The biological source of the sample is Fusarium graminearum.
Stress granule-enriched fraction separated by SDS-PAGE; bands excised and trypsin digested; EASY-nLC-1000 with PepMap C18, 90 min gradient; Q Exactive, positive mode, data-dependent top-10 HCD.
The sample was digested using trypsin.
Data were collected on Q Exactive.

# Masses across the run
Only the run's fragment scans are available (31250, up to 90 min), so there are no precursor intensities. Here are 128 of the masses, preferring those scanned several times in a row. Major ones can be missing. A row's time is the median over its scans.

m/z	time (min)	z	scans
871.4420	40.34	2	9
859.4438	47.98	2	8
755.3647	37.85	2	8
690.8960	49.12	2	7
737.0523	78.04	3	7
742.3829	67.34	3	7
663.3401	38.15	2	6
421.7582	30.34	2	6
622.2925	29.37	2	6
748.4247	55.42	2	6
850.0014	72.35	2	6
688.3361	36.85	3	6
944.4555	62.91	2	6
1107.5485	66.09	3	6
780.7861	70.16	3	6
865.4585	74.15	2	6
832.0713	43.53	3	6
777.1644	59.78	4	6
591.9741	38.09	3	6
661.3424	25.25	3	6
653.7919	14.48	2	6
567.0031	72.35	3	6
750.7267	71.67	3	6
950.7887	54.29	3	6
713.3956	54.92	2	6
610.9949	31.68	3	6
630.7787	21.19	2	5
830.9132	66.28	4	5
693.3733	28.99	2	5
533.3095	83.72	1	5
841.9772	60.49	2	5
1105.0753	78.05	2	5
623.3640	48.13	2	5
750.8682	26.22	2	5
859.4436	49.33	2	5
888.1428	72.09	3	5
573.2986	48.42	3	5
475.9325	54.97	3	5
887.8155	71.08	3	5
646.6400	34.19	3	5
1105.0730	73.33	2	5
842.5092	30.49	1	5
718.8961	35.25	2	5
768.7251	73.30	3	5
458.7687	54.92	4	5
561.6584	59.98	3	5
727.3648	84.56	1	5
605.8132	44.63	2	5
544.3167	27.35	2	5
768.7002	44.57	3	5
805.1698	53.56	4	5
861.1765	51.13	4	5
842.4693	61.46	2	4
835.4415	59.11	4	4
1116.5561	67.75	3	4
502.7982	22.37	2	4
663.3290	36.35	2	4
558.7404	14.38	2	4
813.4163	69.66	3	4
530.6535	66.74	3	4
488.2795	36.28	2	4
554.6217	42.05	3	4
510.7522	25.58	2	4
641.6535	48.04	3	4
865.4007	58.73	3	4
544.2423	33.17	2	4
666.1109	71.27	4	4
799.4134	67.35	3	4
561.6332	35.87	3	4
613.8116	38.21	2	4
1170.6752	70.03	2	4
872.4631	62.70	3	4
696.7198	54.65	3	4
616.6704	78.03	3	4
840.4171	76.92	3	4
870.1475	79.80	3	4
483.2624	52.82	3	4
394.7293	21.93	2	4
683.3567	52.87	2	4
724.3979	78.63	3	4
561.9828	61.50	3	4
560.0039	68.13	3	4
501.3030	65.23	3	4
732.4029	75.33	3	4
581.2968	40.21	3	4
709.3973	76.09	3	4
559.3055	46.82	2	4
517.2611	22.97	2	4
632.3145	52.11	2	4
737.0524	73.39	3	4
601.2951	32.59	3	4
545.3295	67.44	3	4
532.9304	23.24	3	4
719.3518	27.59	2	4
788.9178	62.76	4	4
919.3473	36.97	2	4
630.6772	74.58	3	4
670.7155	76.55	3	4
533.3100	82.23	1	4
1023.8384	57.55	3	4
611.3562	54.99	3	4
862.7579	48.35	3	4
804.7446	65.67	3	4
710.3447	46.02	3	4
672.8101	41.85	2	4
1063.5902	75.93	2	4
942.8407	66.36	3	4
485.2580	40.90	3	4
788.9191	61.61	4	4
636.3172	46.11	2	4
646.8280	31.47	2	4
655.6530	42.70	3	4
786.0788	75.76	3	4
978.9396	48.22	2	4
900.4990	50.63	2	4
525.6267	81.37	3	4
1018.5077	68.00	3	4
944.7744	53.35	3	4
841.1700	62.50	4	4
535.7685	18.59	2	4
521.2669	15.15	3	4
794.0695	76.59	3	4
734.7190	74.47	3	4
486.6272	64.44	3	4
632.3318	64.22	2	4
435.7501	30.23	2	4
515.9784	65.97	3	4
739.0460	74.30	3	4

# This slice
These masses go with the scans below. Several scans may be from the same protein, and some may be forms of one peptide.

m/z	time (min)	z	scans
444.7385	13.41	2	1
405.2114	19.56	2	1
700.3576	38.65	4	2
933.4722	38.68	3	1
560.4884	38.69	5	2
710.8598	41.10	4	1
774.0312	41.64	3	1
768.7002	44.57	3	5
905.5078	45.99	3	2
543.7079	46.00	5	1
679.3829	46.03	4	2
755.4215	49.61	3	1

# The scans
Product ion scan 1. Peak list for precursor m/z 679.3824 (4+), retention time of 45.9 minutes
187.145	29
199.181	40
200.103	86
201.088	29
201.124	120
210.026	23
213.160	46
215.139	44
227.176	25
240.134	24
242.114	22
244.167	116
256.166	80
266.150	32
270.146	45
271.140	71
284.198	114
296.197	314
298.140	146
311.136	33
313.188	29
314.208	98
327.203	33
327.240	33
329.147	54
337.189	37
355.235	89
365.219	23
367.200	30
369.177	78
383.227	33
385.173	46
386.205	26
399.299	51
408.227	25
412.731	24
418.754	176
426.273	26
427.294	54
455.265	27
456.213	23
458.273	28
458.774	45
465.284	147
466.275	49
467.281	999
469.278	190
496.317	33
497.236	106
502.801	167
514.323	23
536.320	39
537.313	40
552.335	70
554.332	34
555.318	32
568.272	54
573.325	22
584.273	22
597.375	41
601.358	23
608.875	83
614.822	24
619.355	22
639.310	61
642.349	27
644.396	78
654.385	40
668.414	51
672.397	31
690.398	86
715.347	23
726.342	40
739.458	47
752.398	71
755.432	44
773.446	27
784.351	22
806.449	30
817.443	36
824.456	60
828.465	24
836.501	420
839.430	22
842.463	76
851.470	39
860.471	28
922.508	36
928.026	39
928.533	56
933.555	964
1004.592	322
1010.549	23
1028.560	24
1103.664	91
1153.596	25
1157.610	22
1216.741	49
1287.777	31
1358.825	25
Top candidate: VTLLSSATSPAEAQAALVAPPAAKPQPK (almost certain, 99%)
From: BAR domain-containing protein (FUG_LOCUS511941, A0A679NUG2, Gibberella zeae)
Annotated peaks: 467.281 -> y9++, 933.555 -> y9, 836.501 -> y8, 1004.592 -> y10, 296.197 -> b3-H2O, 469.278 -> y4, 418.754 -> y8++, 502.801 -> y10++, 465.284 -> int. PPAAK, 298.140 -> int. PAE, 201.124 -> b2, 244.167 -> y2, 284.198 -> int. ALV, 497.236 -> int. PAEAQ, 314.208 -> b3, 1103.664 -> y11, 355.235 -> int. AALV, 200.103 -> int. AQ, 608.875 -> y12++, 256.166 -> int. AAL, 644.396 -> y13++, 369.177 -> int. PAEA, 842.463 -> b9-H2O, 271.140 -> int. AQA, 552.335 -> y11++, 928.533 -> y19++ 13C, 329.147 -> int. EAQ, 427.294 -> b4, 568.272 -> int. PAEAQA, 668.414 -> y6, 399.299 -> a4, 1216.741 -> y12, 213.160 -> int. LV, 385.173 -> int. SPAE, 755.432 -> b8-H2O, 215.139 -> int. TL, 597.375 -> y5, 199.181 -> int. LL-CO, 654.385 -> b7-H2O, 928.026 -> y19++, 337.189 -> int. APPA, 311.136 -> int. EAQ-H2O, 496.317 -> b5-H2O, 266.150 -> int. APP, 672.397 -> b7, 1287.777 -> y13, 187.145 -> int. TL-CO, 201.088 -> int. AE, 860.471 -> b9, 773.446 -> b8, 227.176 -> int. LL, 1358.825 -> y14, 1028.560 -> b11, 240.134 -> int. PAA, 1010.549 -> b11-H2O, 365.219 -> int. VAPP, 514.323 -> b5, 601.358 -> b6, 1157.610 -> b12

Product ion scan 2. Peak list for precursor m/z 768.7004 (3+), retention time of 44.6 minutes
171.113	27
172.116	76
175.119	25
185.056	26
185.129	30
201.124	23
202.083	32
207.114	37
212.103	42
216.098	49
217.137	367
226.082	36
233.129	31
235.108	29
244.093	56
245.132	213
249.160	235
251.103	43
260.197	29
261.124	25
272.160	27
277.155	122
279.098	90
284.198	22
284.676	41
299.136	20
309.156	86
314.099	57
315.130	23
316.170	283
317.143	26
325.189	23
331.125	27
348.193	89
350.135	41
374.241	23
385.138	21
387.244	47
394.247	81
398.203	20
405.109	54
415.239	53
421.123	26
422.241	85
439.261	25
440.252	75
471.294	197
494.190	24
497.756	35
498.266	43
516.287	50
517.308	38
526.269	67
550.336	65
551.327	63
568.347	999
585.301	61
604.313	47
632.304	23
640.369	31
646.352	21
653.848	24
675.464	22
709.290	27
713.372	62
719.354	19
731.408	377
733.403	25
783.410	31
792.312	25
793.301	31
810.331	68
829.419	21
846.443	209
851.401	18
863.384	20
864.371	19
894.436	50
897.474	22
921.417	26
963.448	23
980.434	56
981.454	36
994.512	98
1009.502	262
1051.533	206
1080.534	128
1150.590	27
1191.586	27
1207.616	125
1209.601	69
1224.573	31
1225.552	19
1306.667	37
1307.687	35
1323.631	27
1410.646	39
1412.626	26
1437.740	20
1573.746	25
Top candidate: MLAVTSQYSNEAYDYPPNIK (almost certain, 99%)
From: BAR domain-containing protein (FUG_LOCUS511941, A0A679NUG2, Gibberella zeae)
Annotated peaks: 568.347 -> y5, 731.408 -> y6, 217.137 -> a2, 316.170 -> b3, 1009.502 -> y8, 245.132 -> b2, 846.443 -> y7, 471.294 -> y4, 1080.534 -> y9, 279.098 -> int. YD, 309.156 -> int. PPN, 422.241 -> int. PPNI, 1209.601 -> y10, 551.327 -> y5-NH3, 713.372 -> b7-H2O, 585.301 -> b6-H2O, 244.093 -> int. NE, 415.239 -> b4, 894.436 -> b8, 516.287 -> b5, 216.098 -> int. SQ, 387.244 -> a4, 498.266 -> b5-H2O, 251.103 -> int. YS, 212.103 -> int. PN, 350.135 -> int. AYD, 284.676 -> y5++, 1410.646 -> y12, 207.114 -> int. AY-CO, 981.454 -> b9, 226.082 -> int. NE-H2O, 202.083 -> int. SN, 1224.573 -> b11, 233.129 -> int. YP-CO, 185.129 -> int. LA, 235.108 -> int. AY, 260.197 -> y2, 331.125 -> int. SNE, 1323.631 -> y11, 272.160 -> int. AVT, 171.113 -> int. AV, 1191.586 -> y10-H2O, 1573.746 -> y13, 261.124 -> int. YP, 494.190 -> int. YSNE, 325.189 -> int. PNI, 374.241 -> y3, 201.124 -> int. VT, 315.130 -> int. NEA, 963.448 -> b9-H2O, 284.198 -> int. LAV, 829.419 -> y7-NH3, 851.401 -> y14++

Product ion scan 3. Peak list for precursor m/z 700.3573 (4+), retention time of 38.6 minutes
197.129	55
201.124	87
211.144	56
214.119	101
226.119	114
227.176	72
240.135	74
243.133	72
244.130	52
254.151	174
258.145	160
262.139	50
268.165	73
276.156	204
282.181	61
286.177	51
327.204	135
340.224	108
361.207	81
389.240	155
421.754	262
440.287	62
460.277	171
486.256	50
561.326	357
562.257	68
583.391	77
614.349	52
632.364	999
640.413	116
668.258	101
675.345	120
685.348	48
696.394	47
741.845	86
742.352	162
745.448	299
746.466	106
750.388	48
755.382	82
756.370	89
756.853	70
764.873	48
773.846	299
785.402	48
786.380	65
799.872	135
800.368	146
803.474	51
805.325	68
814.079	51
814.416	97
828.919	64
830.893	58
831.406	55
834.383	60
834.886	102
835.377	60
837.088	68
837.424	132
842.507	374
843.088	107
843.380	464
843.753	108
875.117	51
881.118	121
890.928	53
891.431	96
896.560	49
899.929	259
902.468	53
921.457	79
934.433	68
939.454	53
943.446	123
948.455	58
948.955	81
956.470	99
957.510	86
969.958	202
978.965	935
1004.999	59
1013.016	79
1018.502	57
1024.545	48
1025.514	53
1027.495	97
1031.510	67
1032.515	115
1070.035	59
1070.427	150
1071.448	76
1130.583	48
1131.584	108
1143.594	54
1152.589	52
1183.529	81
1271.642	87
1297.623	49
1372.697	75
Top candidate: ASLSSSQLLHQHHTGAGEDPLATALEK (almost certain, 99%)
From: BAR domain-containing protein (FUG_LOCUS511941, A0A679NUG2, Gibberella zeae)
Annotated peaks: 632.364 -> y6, 978.965 -> b19++, 842.507 -> y8, 561.326 -> y5, 745.448 -> y7, 421.754 -> y8++, 276.156 -> y2, 969.958 -> b19-H2O++, 254.151 -> b3-H2O, 460.277 -> y4, 258.145 -> y2-H2O, 389.240 -> y3, 226.119 -> int. ATA-H2O, 843.088 -> y24+++, 956.470 -> y18++, 1027.495 -> b20++, 814.416 -> y23+++ 13C, 1271.642 -> y13, 201.124 -> int. SL, 755.382 -> y15++, 921.457 -> b18++, 1013.016 -> y19++, 1372.697 -> y14, 268.165 -> int. LAT-H2O, 227.176 -> int. LL, 243.133 -> int. LE, 282.181 -> int. PLA, 211.144 -> int. PL, 1143.594 -> y11, 244.130 -> int. ATA, 614.349 -> y6-H2O, 286.177 -> int. LAT, 814.079 -> y23+++, 1024.545 -> b10

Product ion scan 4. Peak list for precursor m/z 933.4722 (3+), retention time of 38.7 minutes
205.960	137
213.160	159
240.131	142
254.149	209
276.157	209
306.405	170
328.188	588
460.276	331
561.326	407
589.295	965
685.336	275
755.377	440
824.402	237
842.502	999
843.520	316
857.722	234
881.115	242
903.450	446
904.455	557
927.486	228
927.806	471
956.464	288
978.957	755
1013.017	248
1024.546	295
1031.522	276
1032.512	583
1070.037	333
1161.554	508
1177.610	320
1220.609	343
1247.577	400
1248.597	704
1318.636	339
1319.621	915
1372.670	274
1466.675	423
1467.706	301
Same neutral mass as scan 3, at another charge and at about the same time. Shared peaks include that scan's y2, y4, y5, y8, y14, y15++, y18++ and y19++.
Top candidate: ASLSSSQLLHQHHTGAGEDPLATALEK (highly likely, 90%)
From: BAR domain-containing protein (FUG_LOCUS511941, A0A679NUG2, Gibberella zeae)
Annotated peaks: 842.502 -> y8, 978.957 -> b19++, 1161.554 -> b23-NH3++, 927.806 -> prec-NH3+++, 755.377 -> y15++, 561.326 -> y5, 1220.609 -> y23++, 460.276 -> y4, 1024.546 -> b10, 956.464 -> y18++, 1372.670 -> y14, 1013.017 -> y19++, 927.486 -> prec-H2O+++, 276.157 -> y2, 254.149 -> b3-H2O

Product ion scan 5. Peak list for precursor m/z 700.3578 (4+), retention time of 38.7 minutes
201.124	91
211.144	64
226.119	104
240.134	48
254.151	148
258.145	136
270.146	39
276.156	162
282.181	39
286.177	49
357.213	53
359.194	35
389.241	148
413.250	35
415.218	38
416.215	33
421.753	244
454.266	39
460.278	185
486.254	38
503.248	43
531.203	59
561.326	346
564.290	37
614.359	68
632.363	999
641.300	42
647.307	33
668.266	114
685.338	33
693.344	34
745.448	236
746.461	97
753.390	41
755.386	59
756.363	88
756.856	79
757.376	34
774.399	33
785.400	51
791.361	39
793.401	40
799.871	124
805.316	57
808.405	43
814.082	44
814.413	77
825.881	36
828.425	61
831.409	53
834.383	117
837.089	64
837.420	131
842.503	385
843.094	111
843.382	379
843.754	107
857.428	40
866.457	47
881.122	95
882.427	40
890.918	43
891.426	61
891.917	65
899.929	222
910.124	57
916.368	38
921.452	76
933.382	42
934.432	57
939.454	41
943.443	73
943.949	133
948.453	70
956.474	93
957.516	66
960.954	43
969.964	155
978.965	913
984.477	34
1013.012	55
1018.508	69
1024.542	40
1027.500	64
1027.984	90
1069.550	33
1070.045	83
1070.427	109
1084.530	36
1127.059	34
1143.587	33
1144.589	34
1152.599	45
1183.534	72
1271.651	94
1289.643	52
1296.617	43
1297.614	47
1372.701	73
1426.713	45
The same precursor as scan 3 and at about the same time. The peaks in common include scan 3's y11, y13, y14, y15++, y18++, y19++, y23+++ and y24+++.
Top candidate: ASLSSSQLLHQHHTGAGEDPLATALEK (almost certain, 99%)
From: BAR domain-containing protein (FUG_LOCUS511941, A0A679NUG2, Gibberella zeae)
Annotated peaks: 632.363 -> y6, 978.965 -> b19++, 842.503 -> y8, 561.326 -> y5, 421.753 -> y8++, 745.448 -> y7, 460.278 -> y4, 276.156 -> y2, 969.964 -> b19-H2O++, 389.241 -> y3, 254.151 -> b3-H2O, 258.145 -> y2-H2O, 843.094 -> y24+++, 1271.651 -> y13, 956.474 -> y18++, 201.124 -> int. SL, 1070.045 -> y20++ 13C, 814.413 -> y23+++ 13C, 921.452 -> b18++, 1372.701 -> y14, 614.359 -> y6-H2O, 957.516 -> y9, 211.144 -> int. PL, 1027.500 -> b20++, 828.425 -> b16++, 755.386 -> y15++, 1013.012 -> y19++, 357.213 -> int. LATA, 286.177 -> int. LAT, 1426.713 -> b13, 1152.599 -> b11, 814.082 -> y23+++, 1024.542 -> b10, 282.181 -> int. PLA, 454.266 -> int. PLATA, 415.218 -> int. TALE, 359.194 -> b4, 1144.589 -> y11 13C, 757.376 -> b8-NH3, 685.338 -> b20+++, 416.215 -> int. SSQL, 1069.550 -> y20++, 774.399 -> b8, 1143.587 -> y11

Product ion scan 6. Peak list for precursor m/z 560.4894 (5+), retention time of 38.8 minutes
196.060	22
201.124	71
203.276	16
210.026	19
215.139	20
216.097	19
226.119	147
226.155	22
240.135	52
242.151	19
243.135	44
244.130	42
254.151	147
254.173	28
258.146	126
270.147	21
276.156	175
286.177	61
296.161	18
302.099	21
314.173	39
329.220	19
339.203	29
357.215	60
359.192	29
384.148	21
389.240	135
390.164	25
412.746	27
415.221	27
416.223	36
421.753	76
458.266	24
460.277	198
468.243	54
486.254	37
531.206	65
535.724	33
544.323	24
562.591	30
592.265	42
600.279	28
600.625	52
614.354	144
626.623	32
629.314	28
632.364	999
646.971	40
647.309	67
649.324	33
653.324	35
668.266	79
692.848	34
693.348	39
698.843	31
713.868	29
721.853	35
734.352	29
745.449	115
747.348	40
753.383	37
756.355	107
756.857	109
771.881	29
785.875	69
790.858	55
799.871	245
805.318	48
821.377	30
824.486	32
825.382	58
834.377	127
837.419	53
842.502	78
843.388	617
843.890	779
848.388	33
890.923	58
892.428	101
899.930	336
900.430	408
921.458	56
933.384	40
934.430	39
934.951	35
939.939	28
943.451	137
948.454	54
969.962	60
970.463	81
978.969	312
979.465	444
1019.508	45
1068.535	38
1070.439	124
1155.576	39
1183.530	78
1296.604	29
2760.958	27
Same neutral mass as scan 5, at another charge and at about the same time. Recurring here: that scan's b19++, y2, y3, y4, y6, y7, y8 and y8++.
Top candidate: ASLSSSQLLHQHHTGAGEDPLATALEK (highly likely, 90%)
From: BAR domain-containing protein (FUG_LOCUS511941, A0A679NUG2, Gibberella zeae)
Annotated peaks: 632.364 -> y6, 979.465 -> b19++ 13C, 978.969 -> b19++, 460.277 -> y4, 276.156 -> y2, 254.151 -> b3-H2O, 226.119 -> int. ATA-H2O, 614.354 -> y6-H2O, 389.240 -> y3, 258.146 -> y2-H2O, 745.449 -> y7, 970.463 -> b19-NH3++, 842.502 -> y8, 421.753 -> y8++, 286.177 -> int. LAT, 969.962 -> b19-H2O++, 357.215 -> int. LATA, 921.458 -> b18++, 244.130 -> int. ATA, 314.173 -> int. ALE, 824.486 -> y8-H2O, 359.192 -> b4, 713.868 -> b13++, 415.221 -> int. TALE, 412.746 -> y8-H2O++, 390.164 -> int. SSSQ, 302.099 -> int. GED, 296.161 -> int. ALE-H2O

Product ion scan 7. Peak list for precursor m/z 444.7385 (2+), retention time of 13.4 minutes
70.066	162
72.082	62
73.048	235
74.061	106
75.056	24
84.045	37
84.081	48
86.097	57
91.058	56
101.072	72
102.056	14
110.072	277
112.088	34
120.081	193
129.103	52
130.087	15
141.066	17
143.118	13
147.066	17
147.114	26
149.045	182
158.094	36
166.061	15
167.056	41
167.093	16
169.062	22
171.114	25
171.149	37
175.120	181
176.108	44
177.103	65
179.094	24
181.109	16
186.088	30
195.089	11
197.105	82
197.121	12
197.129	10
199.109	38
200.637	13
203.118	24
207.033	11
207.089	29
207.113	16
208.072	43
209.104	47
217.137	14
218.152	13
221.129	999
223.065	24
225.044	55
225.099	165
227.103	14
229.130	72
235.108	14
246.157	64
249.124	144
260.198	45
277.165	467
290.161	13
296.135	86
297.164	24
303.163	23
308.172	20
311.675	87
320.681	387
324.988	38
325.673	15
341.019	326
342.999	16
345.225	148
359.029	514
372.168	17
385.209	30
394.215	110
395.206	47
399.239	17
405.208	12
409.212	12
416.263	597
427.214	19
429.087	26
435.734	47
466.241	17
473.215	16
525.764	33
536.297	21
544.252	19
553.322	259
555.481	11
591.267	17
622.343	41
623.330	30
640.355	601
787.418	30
Top candidate: TFSHAVAR (almost certain, 99%)
From: BAR domain-containing protein (FUG_LOCUS511941, A0A679NUG2, Gibberella zeae)
Annotated peaks: 221.129 -> a2, 640.355 -> y6, 416.263 -> y4, 277.165 -> y5++, 320.681 -> y6++, 110.072 -> imm(H), 553.322 -> y5, 120.081 -> imm(F), 175.120 -> y1, 225.099 -> int. SH, 345.225 -> y3, 249.124 -> b2, 394.215 -> y7++, 74.061 -> a1, 311.675 -> y6-H2O++, 296.135 -> int. SHA, 197.105 -> int. SH-CO, 229.130 -> y2-NH3, 246.157 -> y2, 72.082 -> imm(V), 209.104 -> int. HA, 395.206 -> int. SHAV, 435.734 -> prec-H2O++, 622.343 -> y6-H2O, 158.094 -> y1-NH3, 112.088 -> imm(R-NH3), 787.418 -> y7, 623.330 -> y6-NH3, 385.209 -> y7-H2O++, 207.089 -> int. SH-H2O, 171.114 -> int. AV, 536.297 -> y5-NH3, 308.172 -> int. HAV, 544.252 -> b5, 399.239 -> y4-NH3, 372.168 -> int. FSH, 207.113 -> int. FS-CO, 181.109 -> int. HA-CO, 473.215 -> b4, 235.108 -> int. FS, 143.118 -> int. AV-CO

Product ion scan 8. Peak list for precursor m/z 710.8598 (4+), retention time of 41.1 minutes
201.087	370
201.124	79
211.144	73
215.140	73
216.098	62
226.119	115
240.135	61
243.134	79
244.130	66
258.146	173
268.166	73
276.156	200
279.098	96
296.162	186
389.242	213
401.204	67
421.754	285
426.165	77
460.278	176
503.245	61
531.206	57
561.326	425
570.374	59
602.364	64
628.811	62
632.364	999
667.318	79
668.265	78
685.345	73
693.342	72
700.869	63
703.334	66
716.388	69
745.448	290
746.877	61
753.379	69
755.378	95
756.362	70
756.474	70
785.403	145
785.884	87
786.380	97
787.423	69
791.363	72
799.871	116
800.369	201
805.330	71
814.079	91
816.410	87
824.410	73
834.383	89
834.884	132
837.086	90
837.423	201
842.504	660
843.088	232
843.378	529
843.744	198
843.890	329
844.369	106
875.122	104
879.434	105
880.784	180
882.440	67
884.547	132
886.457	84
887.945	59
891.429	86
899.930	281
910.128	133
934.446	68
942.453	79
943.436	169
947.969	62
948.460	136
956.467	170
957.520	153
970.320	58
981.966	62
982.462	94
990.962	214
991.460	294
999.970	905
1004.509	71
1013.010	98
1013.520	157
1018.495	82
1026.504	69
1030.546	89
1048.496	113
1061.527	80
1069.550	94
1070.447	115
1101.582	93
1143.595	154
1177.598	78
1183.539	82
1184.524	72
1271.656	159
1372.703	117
Compared with scan 6, the neutral mass is about 42.00 Da heavier. The peaks in common include scan 6's y2, y3, y4, y6, y7, y8 and y8++. Moved by the same mass, divided by the ion's charge: that scan's b18++ to 942.453, b19++ to 999.970.
Top candidate: [+42.0106]-ASLSSSQLLHQHHTGAGEDPLATALEK (more likely than not, 70%)
From: BAR domain-containing protein (FUG_LOCUS511941, A0A679NUG2, Gibberella zeae), if the peptide is right
Annotated peaks: 632.364 -> y6, 999.970 -> b19++, 842.504 -> y8, 561.326 -> y5, 201.087 -> b2, 991.460 -> b19-NH3++, 745.448 -> y7, 421.754 -> y8++, 843.088 -> y24+++, 990.962 -> b19-H2O++, 389.242 -> y3, 276.156 -> y2, 296.162 -> b3-H2O, 880.784 -> y25+++, 460.278 -> y4, 258.146 -> y2-H2O, 956.467 -> y18++, 1271.656 -> y13, 1013.520 -> y19++ 13C, 1143.595 -> y11, 957.520 -> y9, 785.403 -> b14++, 1372.703 -> y14, 226.119 -> int. ATA-H2O, 1048.496 -> b20++, 879.434 -> y17-NH3++, 1013.010 -> y19++, 755.378 -> y15++, 1069.550 -> y20++, 814.079 -> y23+++, 816.410 -> b8, 942.453 -> b18++, 201.124 -> int. SL, 243.134 -> int. LE, 1177.598 -> b11-NH3, 215.140 -> int. LE-CO, 211.144 -> int. PL, 1004.509 -> y19-NH3++, 401.204 -> b4, 244.130 -> int. ATA, 703.334 -> b7, 216.098 -> int. SQ, 947.969 -> y18-NH3++, 746.877 -> y15-NH3++, 887.945 -> y17++

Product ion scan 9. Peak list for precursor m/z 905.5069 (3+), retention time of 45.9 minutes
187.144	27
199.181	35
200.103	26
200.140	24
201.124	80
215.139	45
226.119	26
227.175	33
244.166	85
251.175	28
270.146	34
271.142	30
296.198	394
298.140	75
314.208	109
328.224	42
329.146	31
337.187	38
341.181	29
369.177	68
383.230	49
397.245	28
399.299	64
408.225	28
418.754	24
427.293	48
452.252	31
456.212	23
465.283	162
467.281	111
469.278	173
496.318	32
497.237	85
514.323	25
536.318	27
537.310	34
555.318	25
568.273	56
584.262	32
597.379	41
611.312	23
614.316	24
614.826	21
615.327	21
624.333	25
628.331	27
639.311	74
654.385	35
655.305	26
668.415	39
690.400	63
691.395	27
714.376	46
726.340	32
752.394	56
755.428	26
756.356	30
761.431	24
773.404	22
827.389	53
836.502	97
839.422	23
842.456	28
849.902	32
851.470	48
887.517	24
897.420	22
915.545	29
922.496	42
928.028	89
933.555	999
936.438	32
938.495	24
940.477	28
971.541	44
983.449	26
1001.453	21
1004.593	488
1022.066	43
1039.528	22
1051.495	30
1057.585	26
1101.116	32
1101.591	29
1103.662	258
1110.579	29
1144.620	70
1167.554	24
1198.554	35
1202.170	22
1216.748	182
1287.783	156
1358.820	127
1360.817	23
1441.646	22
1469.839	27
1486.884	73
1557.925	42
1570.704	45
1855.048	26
The same neutral mass as scan 1, in a different charge state and at about the same time. Shared peaks include scan 1's y9, y9++, y10, y11, y12, y13, y14 and y19++.
Top candidate: VTLLSSATSPAEAQAALVAPPAAKPQPK (almost certain, 99%)
From: BAR domain-containing protein (FUG_LOCUS511941, A0A679NUG2, Gibberella zeae)
Annotated peaks: 933.555 -> y9, 1004.593 -> y10, 296.198 -> b3-H2O, 1103.662 -> y11, 1216.748 -> y12, 469.278 -> y4, 465.283 -> int. PPAAK, 1287.783 -> y13, 1358.820 -> y14, 467.281 -> y9++, 314.208 -> b3, 836.502 -> y8, 928.028 -> y19++, 497.237 -> int. PAEAQ, 244.166 -> y2, 201.124 -> b2, 298.140 -> int. PAE, 1486.884 -> y15, 1144.620 -> y24++, 369.177 -> int. PAEA, 399.299 -> a4, 568.273 -> int. PAEAQA, 427.293 -> b4, 215.139 -> int. TL, 971.541 -> y20++, 1022.066 -> y21++, 328.224 -> int. TLL, 1557.925 -> y16, 597.379 -> y5, 668.415 -> y6, 337.187 -> int. APPA, 199.181 -> int. LL-CO, 654.385 -> b7-H2O, 227.175 -> int. LL, 496.318 -> b5-H2O, 452.252 -> y4-NH3, 329.146 -> int. EAQ, 271.142 -> int. AQA, 1469.839 -> y15-NH3, 187.144 -> int. TL-CO, 1855.048 -> y19, 755.428 -> b8-H2O, 226.119 -> int. PQ, 1057.585 -> y22++, 200.103 -> int. AQ, 514.323 -> b5, 418.754 -> y8++, 200.140 -> int. AK

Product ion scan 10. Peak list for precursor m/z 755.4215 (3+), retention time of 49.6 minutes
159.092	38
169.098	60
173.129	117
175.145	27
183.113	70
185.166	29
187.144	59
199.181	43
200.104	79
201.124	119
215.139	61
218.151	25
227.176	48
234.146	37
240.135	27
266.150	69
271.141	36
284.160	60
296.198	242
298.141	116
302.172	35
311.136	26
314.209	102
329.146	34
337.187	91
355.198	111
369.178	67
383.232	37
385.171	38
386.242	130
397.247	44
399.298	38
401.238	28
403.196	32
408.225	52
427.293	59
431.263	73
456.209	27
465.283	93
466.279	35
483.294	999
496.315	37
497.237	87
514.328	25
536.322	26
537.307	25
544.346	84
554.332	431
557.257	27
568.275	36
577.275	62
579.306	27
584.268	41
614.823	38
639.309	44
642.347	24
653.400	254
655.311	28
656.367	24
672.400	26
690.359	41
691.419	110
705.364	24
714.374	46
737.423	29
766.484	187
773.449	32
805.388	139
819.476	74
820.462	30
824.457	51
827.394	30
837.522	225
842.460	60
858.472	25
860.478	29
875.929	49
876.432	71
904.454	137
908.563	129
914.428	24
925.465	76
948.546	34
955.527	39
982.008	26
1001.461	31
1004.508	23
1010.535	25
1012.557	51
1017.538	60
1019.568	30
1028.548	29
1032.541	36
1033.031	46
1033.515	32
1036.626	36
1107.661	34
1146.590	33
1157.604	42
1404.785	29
Against scan 9, this peptide measures about 450.26 Da lighter. Recurring here: scan 9's b2, b3, b4 and b5. Moved by the same mass: that scan's y8 to 386.242 (y4 here), y9 to 483.294 (y5 here), y10 to 554.332 (y6 here), y11 to 653.400 (y7 here), y12 to 766.484 (y8 here).
Top candidate: VTLLSSATSPAEAQAALVAPPAAK (almost certain, 99%)
From: BAR domain-containing protein (FUG_LOCUS511941, A0A679NUG2, Gibberella zeae)
Annotated peaks: 483.294 -> y5, 554.332 -> y6, 653.400 -> y7, 296.198 -> b3-H2O, 837.522 -> y9, 766.484 -> y8, 386.242 -> y4, 908.563 -> y10, 201.124 -> b2, 173.129 -> a2, 298.141 -> int. PAE, 314.209 -> b3, 337.187 -> int. APPA, 497.237 -> int. PAEAQ, 200.104 -> int. AQ, 183.113 -> b2-H2O, 266.150 -> int. APP, 369.178 -> int. PAEA, 215.139 -> int. TL, 169.098 -> int. PA, 842.460 -> b9-H2O, 187.144 -> int. TL-CO, 427.293 -> b4, 227.176 -> int. LL, 199.181 -> int. LL-CO, 1157.604 -> b12, 399.298 -> a4, 385.171 -> int. SPAE, 496.315 -> b5-H2O, 568.275 -> int. PAEAQA, 271.141 -> int. AQA, 1036.626 -> y11, 329.146 -> int. EAQ, 1107.661 -> y12, 773.449 -> b8, 860.478 -> b9, 1404.785 -> y15, 401.238 -> int. LLSS, 240.135 -> int. PAA, 311.136 -> int. EAQ-H2O, 672.400 -> b7, 537.307 -> y6-NH3, 218.151 -> y2, 514.328 -> b5

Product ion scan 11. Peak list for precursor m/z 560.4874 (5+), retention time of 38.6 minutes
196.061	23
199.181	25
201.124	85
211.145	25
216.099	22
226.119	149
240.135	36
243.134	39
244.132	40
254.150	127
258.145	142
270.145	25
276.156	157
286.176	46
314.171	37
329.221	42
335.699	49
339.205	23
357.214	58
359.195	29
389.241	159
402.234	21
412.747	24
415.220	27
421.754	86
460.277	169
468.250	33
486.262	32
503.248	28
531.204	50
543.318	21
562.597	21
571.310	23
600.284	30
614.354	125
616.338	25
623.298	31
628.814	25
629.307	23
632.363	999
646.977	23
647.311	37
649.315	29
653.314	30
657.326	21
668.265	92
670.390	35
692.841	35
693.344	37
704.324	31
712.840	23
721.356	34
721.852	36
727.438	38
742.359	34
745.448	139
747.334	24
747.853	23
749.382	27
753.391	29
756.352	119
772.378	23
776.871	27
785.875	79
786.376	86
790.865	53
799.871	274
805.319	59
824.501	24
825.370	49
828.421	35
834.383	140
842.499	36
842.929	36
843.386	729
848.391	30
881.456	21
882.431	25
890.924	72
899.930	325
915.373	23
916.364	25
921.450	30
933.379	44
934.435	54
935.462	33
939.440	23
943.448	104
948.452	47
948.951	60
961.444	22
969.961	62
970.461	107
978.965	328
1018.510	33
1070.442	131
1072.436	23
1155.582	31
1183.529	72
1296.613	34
Same neutral mass as scan 3, in a different charge state and at about the same time. Recurring here: that scan's b19++, y2, y3, y4, y6, y7, y8 and y8++.
Top candidate: ASLSSSQLLHQHHTGAGEDPLATALEK (highly likely, 90%)
From: BAR domain-containing protein (FUG_LOCUS511941, A0A679NUG2, Gibberella zeae)
Annotated peaks: 632.363 -> y6, 978.965 -> b19++, 460.277 -> y4, 389.241 -> y3, 276.156 -> y2, 226.119 -> int. ATA-H2O, 258.145 -> y2-H2O, 745.448 -> y7, 254.150 -> b3-H2O, 614.354 -> y6-H2O, 970.461 -> b19-H2O++ 13C, 421.754 -> y8++, 969.961 -> b19-H2O++, 357.214 -> int. LATA, 286.176 -> int. LAT, 244.132 -> int. ATA, 727.438 -> y7-H2O, 314.171 -> int. ALE, 842.499 -> y8, 828.421 -> b16++, 921.450 -> b18++, 359.195 -> b4, 415.220 -> int. TALE, 412.747 -> y8-H2O++, 543.318 -> y5-H2O

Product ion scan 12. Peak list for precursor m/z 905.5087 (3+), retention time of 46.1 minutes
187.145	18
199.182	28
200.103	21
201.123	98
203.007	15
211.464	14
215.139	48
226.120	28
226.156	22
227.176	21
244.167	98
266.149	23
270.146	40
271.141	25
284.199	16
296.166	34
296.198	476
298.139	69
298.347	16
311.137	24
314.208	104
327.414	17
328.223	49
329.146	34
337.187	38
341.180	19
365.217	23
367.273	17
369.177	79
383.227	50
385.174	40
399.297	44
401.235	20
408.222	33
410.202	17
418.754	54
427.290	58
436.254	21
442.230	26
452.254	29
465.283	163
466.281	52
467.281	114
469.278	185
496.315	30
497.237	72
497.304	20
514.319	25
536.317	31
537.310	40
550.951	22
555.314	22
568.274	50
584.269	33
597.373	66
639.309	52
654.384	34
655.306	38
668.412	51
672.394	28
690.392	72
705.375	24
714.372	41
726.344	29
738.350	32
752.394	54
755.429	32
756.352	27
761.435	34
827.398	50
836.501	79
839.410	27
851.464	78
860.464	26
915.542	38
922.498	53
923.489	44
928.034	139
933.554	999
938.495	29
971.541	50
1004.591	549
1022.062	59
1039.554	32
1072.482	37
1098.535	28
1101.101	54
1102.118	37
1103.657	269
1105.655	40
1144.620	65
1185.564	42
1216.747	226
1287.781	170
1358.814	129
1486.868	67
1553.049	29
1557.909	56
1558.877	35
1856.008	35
Same neutral mass as scan 1, at another charge and at about the same time. Recurring here: scan 1's y9, y9++, y10, y11, y12, y13, y14 and y19++.
Top candidate: VTLLSSATSPAEAQAALVAPPAAKPQPK (almost certain, 99%)
From: BAR domain-containing protein (FUG_LOCUS511941, A0A679NUG2, Gibberella zeae)
Annotated peaks: 933.554 -> y9, 1004.591 -> y10, 296.198 -> b3-H2O, 1103.657 -> y11, 1216.747 -> y12, 469.278 -> y4, 1287.781 -> y13, 465.283 -> int. PPAAK, 928.034 -> y19++, 1358.814 -> y14, 467.281 -> y9++, 314.208 -> b3, 244.167 -> y2, 201.123 -> b2, 369.177 -> int. PAEA, 836.501 -> y8, 497.237 -> int. PAEAQ, 298.139 -> int. PAE, 1486.868 -> y15, 597.373 -> y5, 1144.620 -> y24++, 1022.062 -> y21++, 427.290 -> b4, 1557.909 -> y16, 418.754 -> y8++, 1101.101 -> y23++, 668.412 -> y6, 971.541 -> y20++, 568.274 -> int. PAEAQA, 328.223 -> int. TLL, 215.139 -> int. TL, 399.297 -> a4, 385.174 -> int. SPAE, 337.187 -> int. APPA, 654.384 -> b7-H2O, 329.146 -> int. EAQ, 755.429 -> b8-H2O, 496.315 -> b5-H2O, 452.254 -> y4-NH3, 226.120 -> int. PQ, 199.182 -> int. LL-CO, 672.394 -> b7, 860.464 -> b9, 271.141 -> int. AQA, 514.319 -> b5, 311.137 -> int. EAQ-H2O, 266.149 -> int. APP, 365.217 -> int. VAPP, 226.156 -> y2-H2O, 227.176 -> int. LL, 200.103 -> int. AQ, 187.145 -> int. TL-CO, 284.199 -> int. ALV

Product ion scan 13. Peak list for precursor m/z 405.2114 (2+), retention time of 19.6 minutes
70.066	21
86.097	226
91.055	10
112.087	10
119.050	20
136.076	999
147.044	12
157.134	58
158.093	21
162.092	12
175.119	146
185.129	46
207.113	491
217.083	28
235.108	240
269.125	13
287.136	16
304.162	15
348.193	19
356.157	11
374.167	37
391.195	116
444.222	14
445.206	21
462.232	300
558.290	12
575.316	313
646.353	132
Top candidate: YALASER (almost certain, 99%)
From: BAR domain-containing protein (FUG_LOCUS511941, A0A679NUG2, Gibberella zeae)
Annotated peaks: 136.076 -> imm(Y), 207.113 -> a2, 575.316 -> y5, 462.232 -> y4, 235.108 -> b2, 86.097 -> imm(L/I), 175.119 -> y1, 646.353 -> y6, 391.195 -> y3, 157.134 -> int. AL-CO, 185.129 -> int. AL, 374.167 -> y3-NH3, 217.083 -> int. SE, 445.206 -> y4-NH3, 158.093 -> y1-NH3, 348.193 -> b3, 287.136 -> y2-NH3, 304.162 -> y2, 444.222 -> y4-H2O, 558.290 -> y5-NH3, 112.087 -> imm(R-NH3)

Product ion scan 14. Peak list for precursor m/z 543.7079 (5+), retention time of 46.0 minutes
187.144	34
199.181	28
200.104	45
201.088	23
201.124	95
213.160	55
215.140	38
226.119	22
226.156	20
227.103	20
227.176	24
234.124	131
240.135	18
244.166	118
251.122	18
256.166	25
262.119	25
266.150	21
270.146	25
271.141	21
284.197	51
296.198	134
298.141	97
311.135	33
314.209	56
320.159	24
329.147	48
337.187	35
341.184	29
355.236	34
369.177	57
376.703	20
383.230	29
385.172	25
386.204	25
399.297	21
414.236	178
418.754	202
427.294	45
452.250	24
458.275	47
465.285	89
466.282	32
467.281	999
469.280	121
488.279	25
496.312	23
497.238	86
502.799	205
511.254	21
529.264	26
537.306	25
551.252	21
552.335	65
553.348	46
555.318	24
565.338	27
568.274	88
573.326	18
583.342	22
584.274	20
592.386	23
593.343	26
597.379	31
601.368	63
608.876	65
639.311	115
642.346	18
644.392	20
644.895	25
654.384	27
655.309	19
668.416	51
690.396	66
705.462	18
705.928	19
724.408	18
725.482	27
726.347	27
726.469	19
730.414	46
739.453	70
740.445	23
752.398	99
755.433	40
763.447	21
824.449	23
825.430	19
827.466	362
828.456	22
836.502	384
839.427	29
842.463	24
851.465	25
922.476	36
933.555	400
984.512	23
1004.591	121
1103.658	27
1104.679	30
The same neutral mass as scan 12, in a different charge state and at about the same time. Recurring here: that scan's y5, y6, y8, y8++, y9, y9++, y10 and y11.
Top candidate: VTLLSSATSPAEAQAALVAPPAAKPQPK (almost certain, 99%)
From: BAR domain-containing protein (FUG_LOCUS511941, A0A679NUG2, Gibberella zeae)
Annotated peaks: 467.281 -> y9++, 933.555 -> y9, 836.502 -> y8, 502.799 -> y10++, 418.754 -> y8++, 296.198 -> b3-H2O, 469.280 -> y4, 1004.591 -> y10, 244.166 -> y2, 298.141 -> int. PAE, 201.124 -> b2, 465.285 -> int. PPAAK, 568.274 -> int. PAEAQA, 497.238 -> int. PAEAQ, 739.453 -> y7, 608.876 -> y12++, 552.335 -> y11++, 369.177 -> int. PAEA, 314.209 -> b3, 213.160 -> int. LV, 668.416 -> y6, 284.197 -> int. ALV, 329.147 -> int. EAQ, 200.104 -> int. AQ, 427.294 -> b4, 755.433 -> b8-H2O, 215.140 -> int. TL, 337.187 -> int. APPA, 187.144 -> int. TL-CO, 355.236 -> int. AALV, 311.135 -> int. EAQ-H2O, 597.379 -> y5, 199.181 -> int. LL-CO, 654.384 -> b7-H2O, 1103.658 -> y11, 593.343 -> int. PAAKPQ, 385.172 -> int. SPAE, 644.895 -> y13++ 13C, 256.166 -> int. AAL, 452.250 -> y4-NH3, 227.176 -> int. LL, 842.463 -> b9-H2O, 496.312 -> b5-H2O, 201.088 -> int. AE, 226.119 -> int. PQ, 583.342 -> b6-H2O, 271.141 -> int. AQA, 266.150 -> int. APP, 399.297 -> a4, 644.392 -> y13++, 226.156 -> y2-H2O, 240.135 -> int. PAA

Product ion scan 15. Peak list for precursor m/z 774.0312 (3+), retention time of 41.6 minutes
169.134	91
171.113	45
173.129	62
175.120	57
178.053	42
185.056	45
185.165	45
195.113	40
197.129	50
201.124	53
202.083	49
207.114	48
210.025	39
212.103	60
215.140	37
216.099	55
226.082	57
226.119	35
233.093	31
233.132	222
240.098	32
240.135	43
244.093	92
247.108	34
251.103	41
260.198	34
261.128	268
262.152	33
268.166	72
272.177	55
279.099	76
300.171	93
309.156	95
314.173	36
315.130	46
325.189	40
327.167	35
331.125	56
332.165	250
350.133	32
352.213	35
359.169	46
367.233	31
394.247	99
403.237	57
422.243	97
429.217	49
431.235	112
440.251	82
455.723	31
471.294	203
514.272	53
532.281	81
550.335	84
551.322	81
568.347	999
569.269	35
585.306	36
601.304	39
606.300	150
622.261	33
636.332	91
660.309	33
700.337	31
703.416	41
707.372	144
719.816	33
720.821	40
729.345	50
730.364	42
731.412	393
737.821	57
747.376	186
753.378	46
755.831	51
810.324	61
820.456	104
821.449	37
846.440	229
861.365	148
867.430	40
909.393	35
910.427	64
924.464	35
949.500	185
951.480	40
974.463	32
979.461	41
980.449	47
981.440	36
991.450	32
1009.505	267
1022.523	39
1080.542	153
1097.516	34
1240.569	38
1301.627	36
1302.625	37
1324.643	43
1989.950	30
Against scan 2, this peptide measures about 15.99 Da heavier. Shared peaks include scan 2's y2, y4, y5, y6, y7, y8 and y9. Shifted by that mass: scan 2's b2 to 261.128, b3 to 332.165, b4 to 431.235, b5 to 532.281, b11 to 1240.569.
Top candidate: M[+15.9949]LAVTSQYSNEAYDYPPNIK (almost certain, 99%)
From: BAR domain-containing protein (FUG_LOCUS511941, A0A679NUG2, Gibberella zeae)
Annotated peaks: 568.347 -> y5, 731.412 -> y6, 261.128 -> b2, 1009.505 -> y8, 332.165 -> b3, 846.440 -> y7, 233.132 -> a2, 471.294 -> y4, 747.376 -> b7, 1080.542 -> y9, 431.235 -> b4, 422.243 -> int. PPNI, 309.156 -> int. PPN, 244.093 -> int. NE, 551.322 -> y5-NH3, 532.281 -> b5, 279.099 -> int. YD, 268.166 -> b3-CH4SO, 173.129 -> int. VT-CO, 212.103 -> int. PN, 403.237 -> a4, 226.082 -> int. NE-H2O, 331.125 -> int. SNE, 216.099 -> int. SQ, 201.124 -> int. VT, 514.272 -> b5-H2O, 197.129 -> b2-CH4SO, 202.083 -> int. SN, 980.449 -> b9-NH3, 315.130 -> int. NEA, 171.113 -> int. AV, 251.103 -> int. YS, 979.461 -> b9-H2O, 195.113 -> int. PP, 325.189 -> int. PNI, 601.304 -> b6-H2O, 1240.569 -> b11, 260.198 -> y2, 350.133 -> int. AYD, 233.093 -> int. YS-H2O, 367.233 -> b4-CH4SO

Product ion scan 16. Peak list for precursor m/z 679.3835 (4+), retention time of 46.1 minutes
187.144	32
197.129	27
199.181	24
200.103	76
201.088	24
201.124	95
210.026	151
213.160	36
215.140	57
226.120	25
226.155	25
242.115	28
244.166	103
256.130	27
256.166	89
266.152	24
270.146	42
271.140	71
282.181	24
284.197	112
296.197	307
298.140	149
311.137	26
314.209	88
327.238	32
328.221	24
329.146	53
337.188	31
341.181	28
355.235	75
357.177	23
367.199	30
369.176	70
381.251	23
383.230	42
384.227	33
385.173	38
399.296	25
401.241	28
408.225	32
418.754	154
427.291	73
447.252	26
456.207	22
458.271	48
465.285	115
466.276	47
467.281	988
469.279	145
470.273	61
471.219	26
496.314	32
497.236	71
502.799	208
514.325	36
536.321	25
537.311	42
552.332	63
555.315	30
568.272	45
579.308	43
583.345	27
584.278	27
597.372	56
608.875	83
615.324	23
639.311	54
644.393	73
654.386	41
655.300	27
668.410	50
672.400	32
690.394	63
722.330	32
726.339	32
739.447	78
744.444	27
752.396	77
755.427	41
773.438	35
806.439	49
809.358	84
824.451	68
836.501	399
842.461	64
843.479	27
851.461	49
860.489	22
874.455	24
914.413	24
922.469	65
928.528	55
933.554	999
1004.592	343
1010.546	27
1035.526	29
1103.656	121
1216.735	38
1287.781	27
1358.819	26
Same neutral mass as scan 12, at another charge and at about the same time. The peaks in common include that scan's y8++, y9, y9++, y10, y11, y12, y13 and y14.
Top candidate: VTLLSSATSPAEAQAALVAPPAAKPQPK (almost certain, 99%)
From: BAR domain-containing protein (FUG_LOCUS511941, A0A679NUG2, Gibberella zeae)
Annotated peaks: 933.554 -> y9, 467.281 -> y9++, 836.501 -> y8, 1004.592 -> y10, 296.197 -> b3-H2O, 502.799 -> y10++, 418.754 -> y8++, 298.140 -> int. PAE, 469.279 -> y4, 1103.656 -> y11, 465.285 -> int. PPAAK, 284.197 -> int. ALV, 244.166 -> y2, 201.124 -> b2, 256.166 -> int. AAL, 314.209 -> b3, 608.875 -> y12++, 739.447 -> y7, 200.103 -> int. AQ, 355.235 -> int. AALV, 644.393 -> y13++, 427.291 -> b4, 497.236 -> int. PAEAQ, 271.140 -> int. AQA, 369.176 -> int. PAEA, 842.461 -> b9-H2O, 552.332 -> y11++, 215.140 -> int. TL, 597.372 -> y5, 329.146 -> int. EAQ, 668.410 -> y6, 568.272 -> int. PAEAQA, 755.427 -> b8-H2O, 654.386 -> b7-H2O, 1216.735 -> y12, 385.173 -> int. SPAE, 213.160 -> int. LV, 514.325 -> b5, 773.438 -> b8, 384.227 -> int. QAAL, 672.400 -> b7, 496.314 -> b5-H2O, 187.144 -> int. TL-CO, 337.188 -> int. APPA, 401.241 -> int. LLSS, 583.345 -> b6-H2O, 197.129 -> int. TL-H2O, 1287.781 -> y13, 256.130 -> int. SPA, 1010.546 -> b11-H2O, 311.137 -> int. EAQ-H2O, 1358.819 -> y14, 226.155 -> y2-H2O, 226.120 -> int. PQ, 399.296 -> a4, 201.088 -> int. AE, 328.221 -> int. TLL, 266.152 -> int. APP, 381.251 -> int. LVAP, 357.177 -> int. ATSP

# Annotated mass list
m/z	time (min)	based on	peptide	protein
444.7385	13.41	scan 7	TFSHAVAR	BAR domain-containing protein (A0A679NUG2)
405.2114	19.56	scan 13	YALASER	BAR domain-containing protein (A0A679NUG2)
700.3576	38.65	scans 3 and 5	ASLSSSQLLHQHHTGAGEDPLATALEK	BAR domain-containing protein (A0A679NUG2)
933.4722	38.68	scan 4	ASLSSSQLLHQHHTGAGEDPLATALEK	BAR domain-containing protein (A0A679NUG2)
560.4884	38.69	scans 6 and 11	ASLSSSQLLHQHHTGAGEDPLATALEK	BAR domain-containing protein (A0A679NUG2)
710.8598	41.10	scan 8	[+42.0106]-ASLSSSQLLHQHHTGAGEDPLATALEK (uncertain)	BAR domain-containing protein (A0A679NUG2), if the peptide is right
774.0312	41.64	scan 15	M[+15.9949]LAVTSQYSNEAYDYPPNIK	BAR domain-containing protein (A0A679NUG2)
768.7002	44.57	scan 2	MLAVTSQYSNEAYDYPPNIK	BAR domain-containing protein (A0A679NUG2)
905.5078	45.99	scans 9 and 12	VTLLSSATSPAEAQAALVAPPAAKPQPK	BAR domain-containing protein (A0A679NUG2)
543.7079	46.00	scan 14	VTLLSSATSPAEAQAALVAPPAAKPQPK	BAR domain-containing protein (A0A679NUG2)
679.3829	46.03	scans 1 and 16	VTLLSSATSPAEAQAALVAPPAAKPQPK	BAR domain-containing protein (A0A679NUG2)
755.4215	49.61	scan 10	VTLLSSATSPAEAQAALVAPPAAK	BAR domain-containing protein (A0A679NUG2)

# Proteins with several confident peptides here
- Scans 1, 2, 3, 4, 5, 6, 7, 9, 10, 11, 12, 13, 14, 15 and 16: 6 peptides of BAR domain-containing protein (FUG_LOCUS511941, A0A679NUG2, Gibberella zeae). These scans cover residues 69-88 and 102-171 of its 323 residues. Scan 8 may belong here too.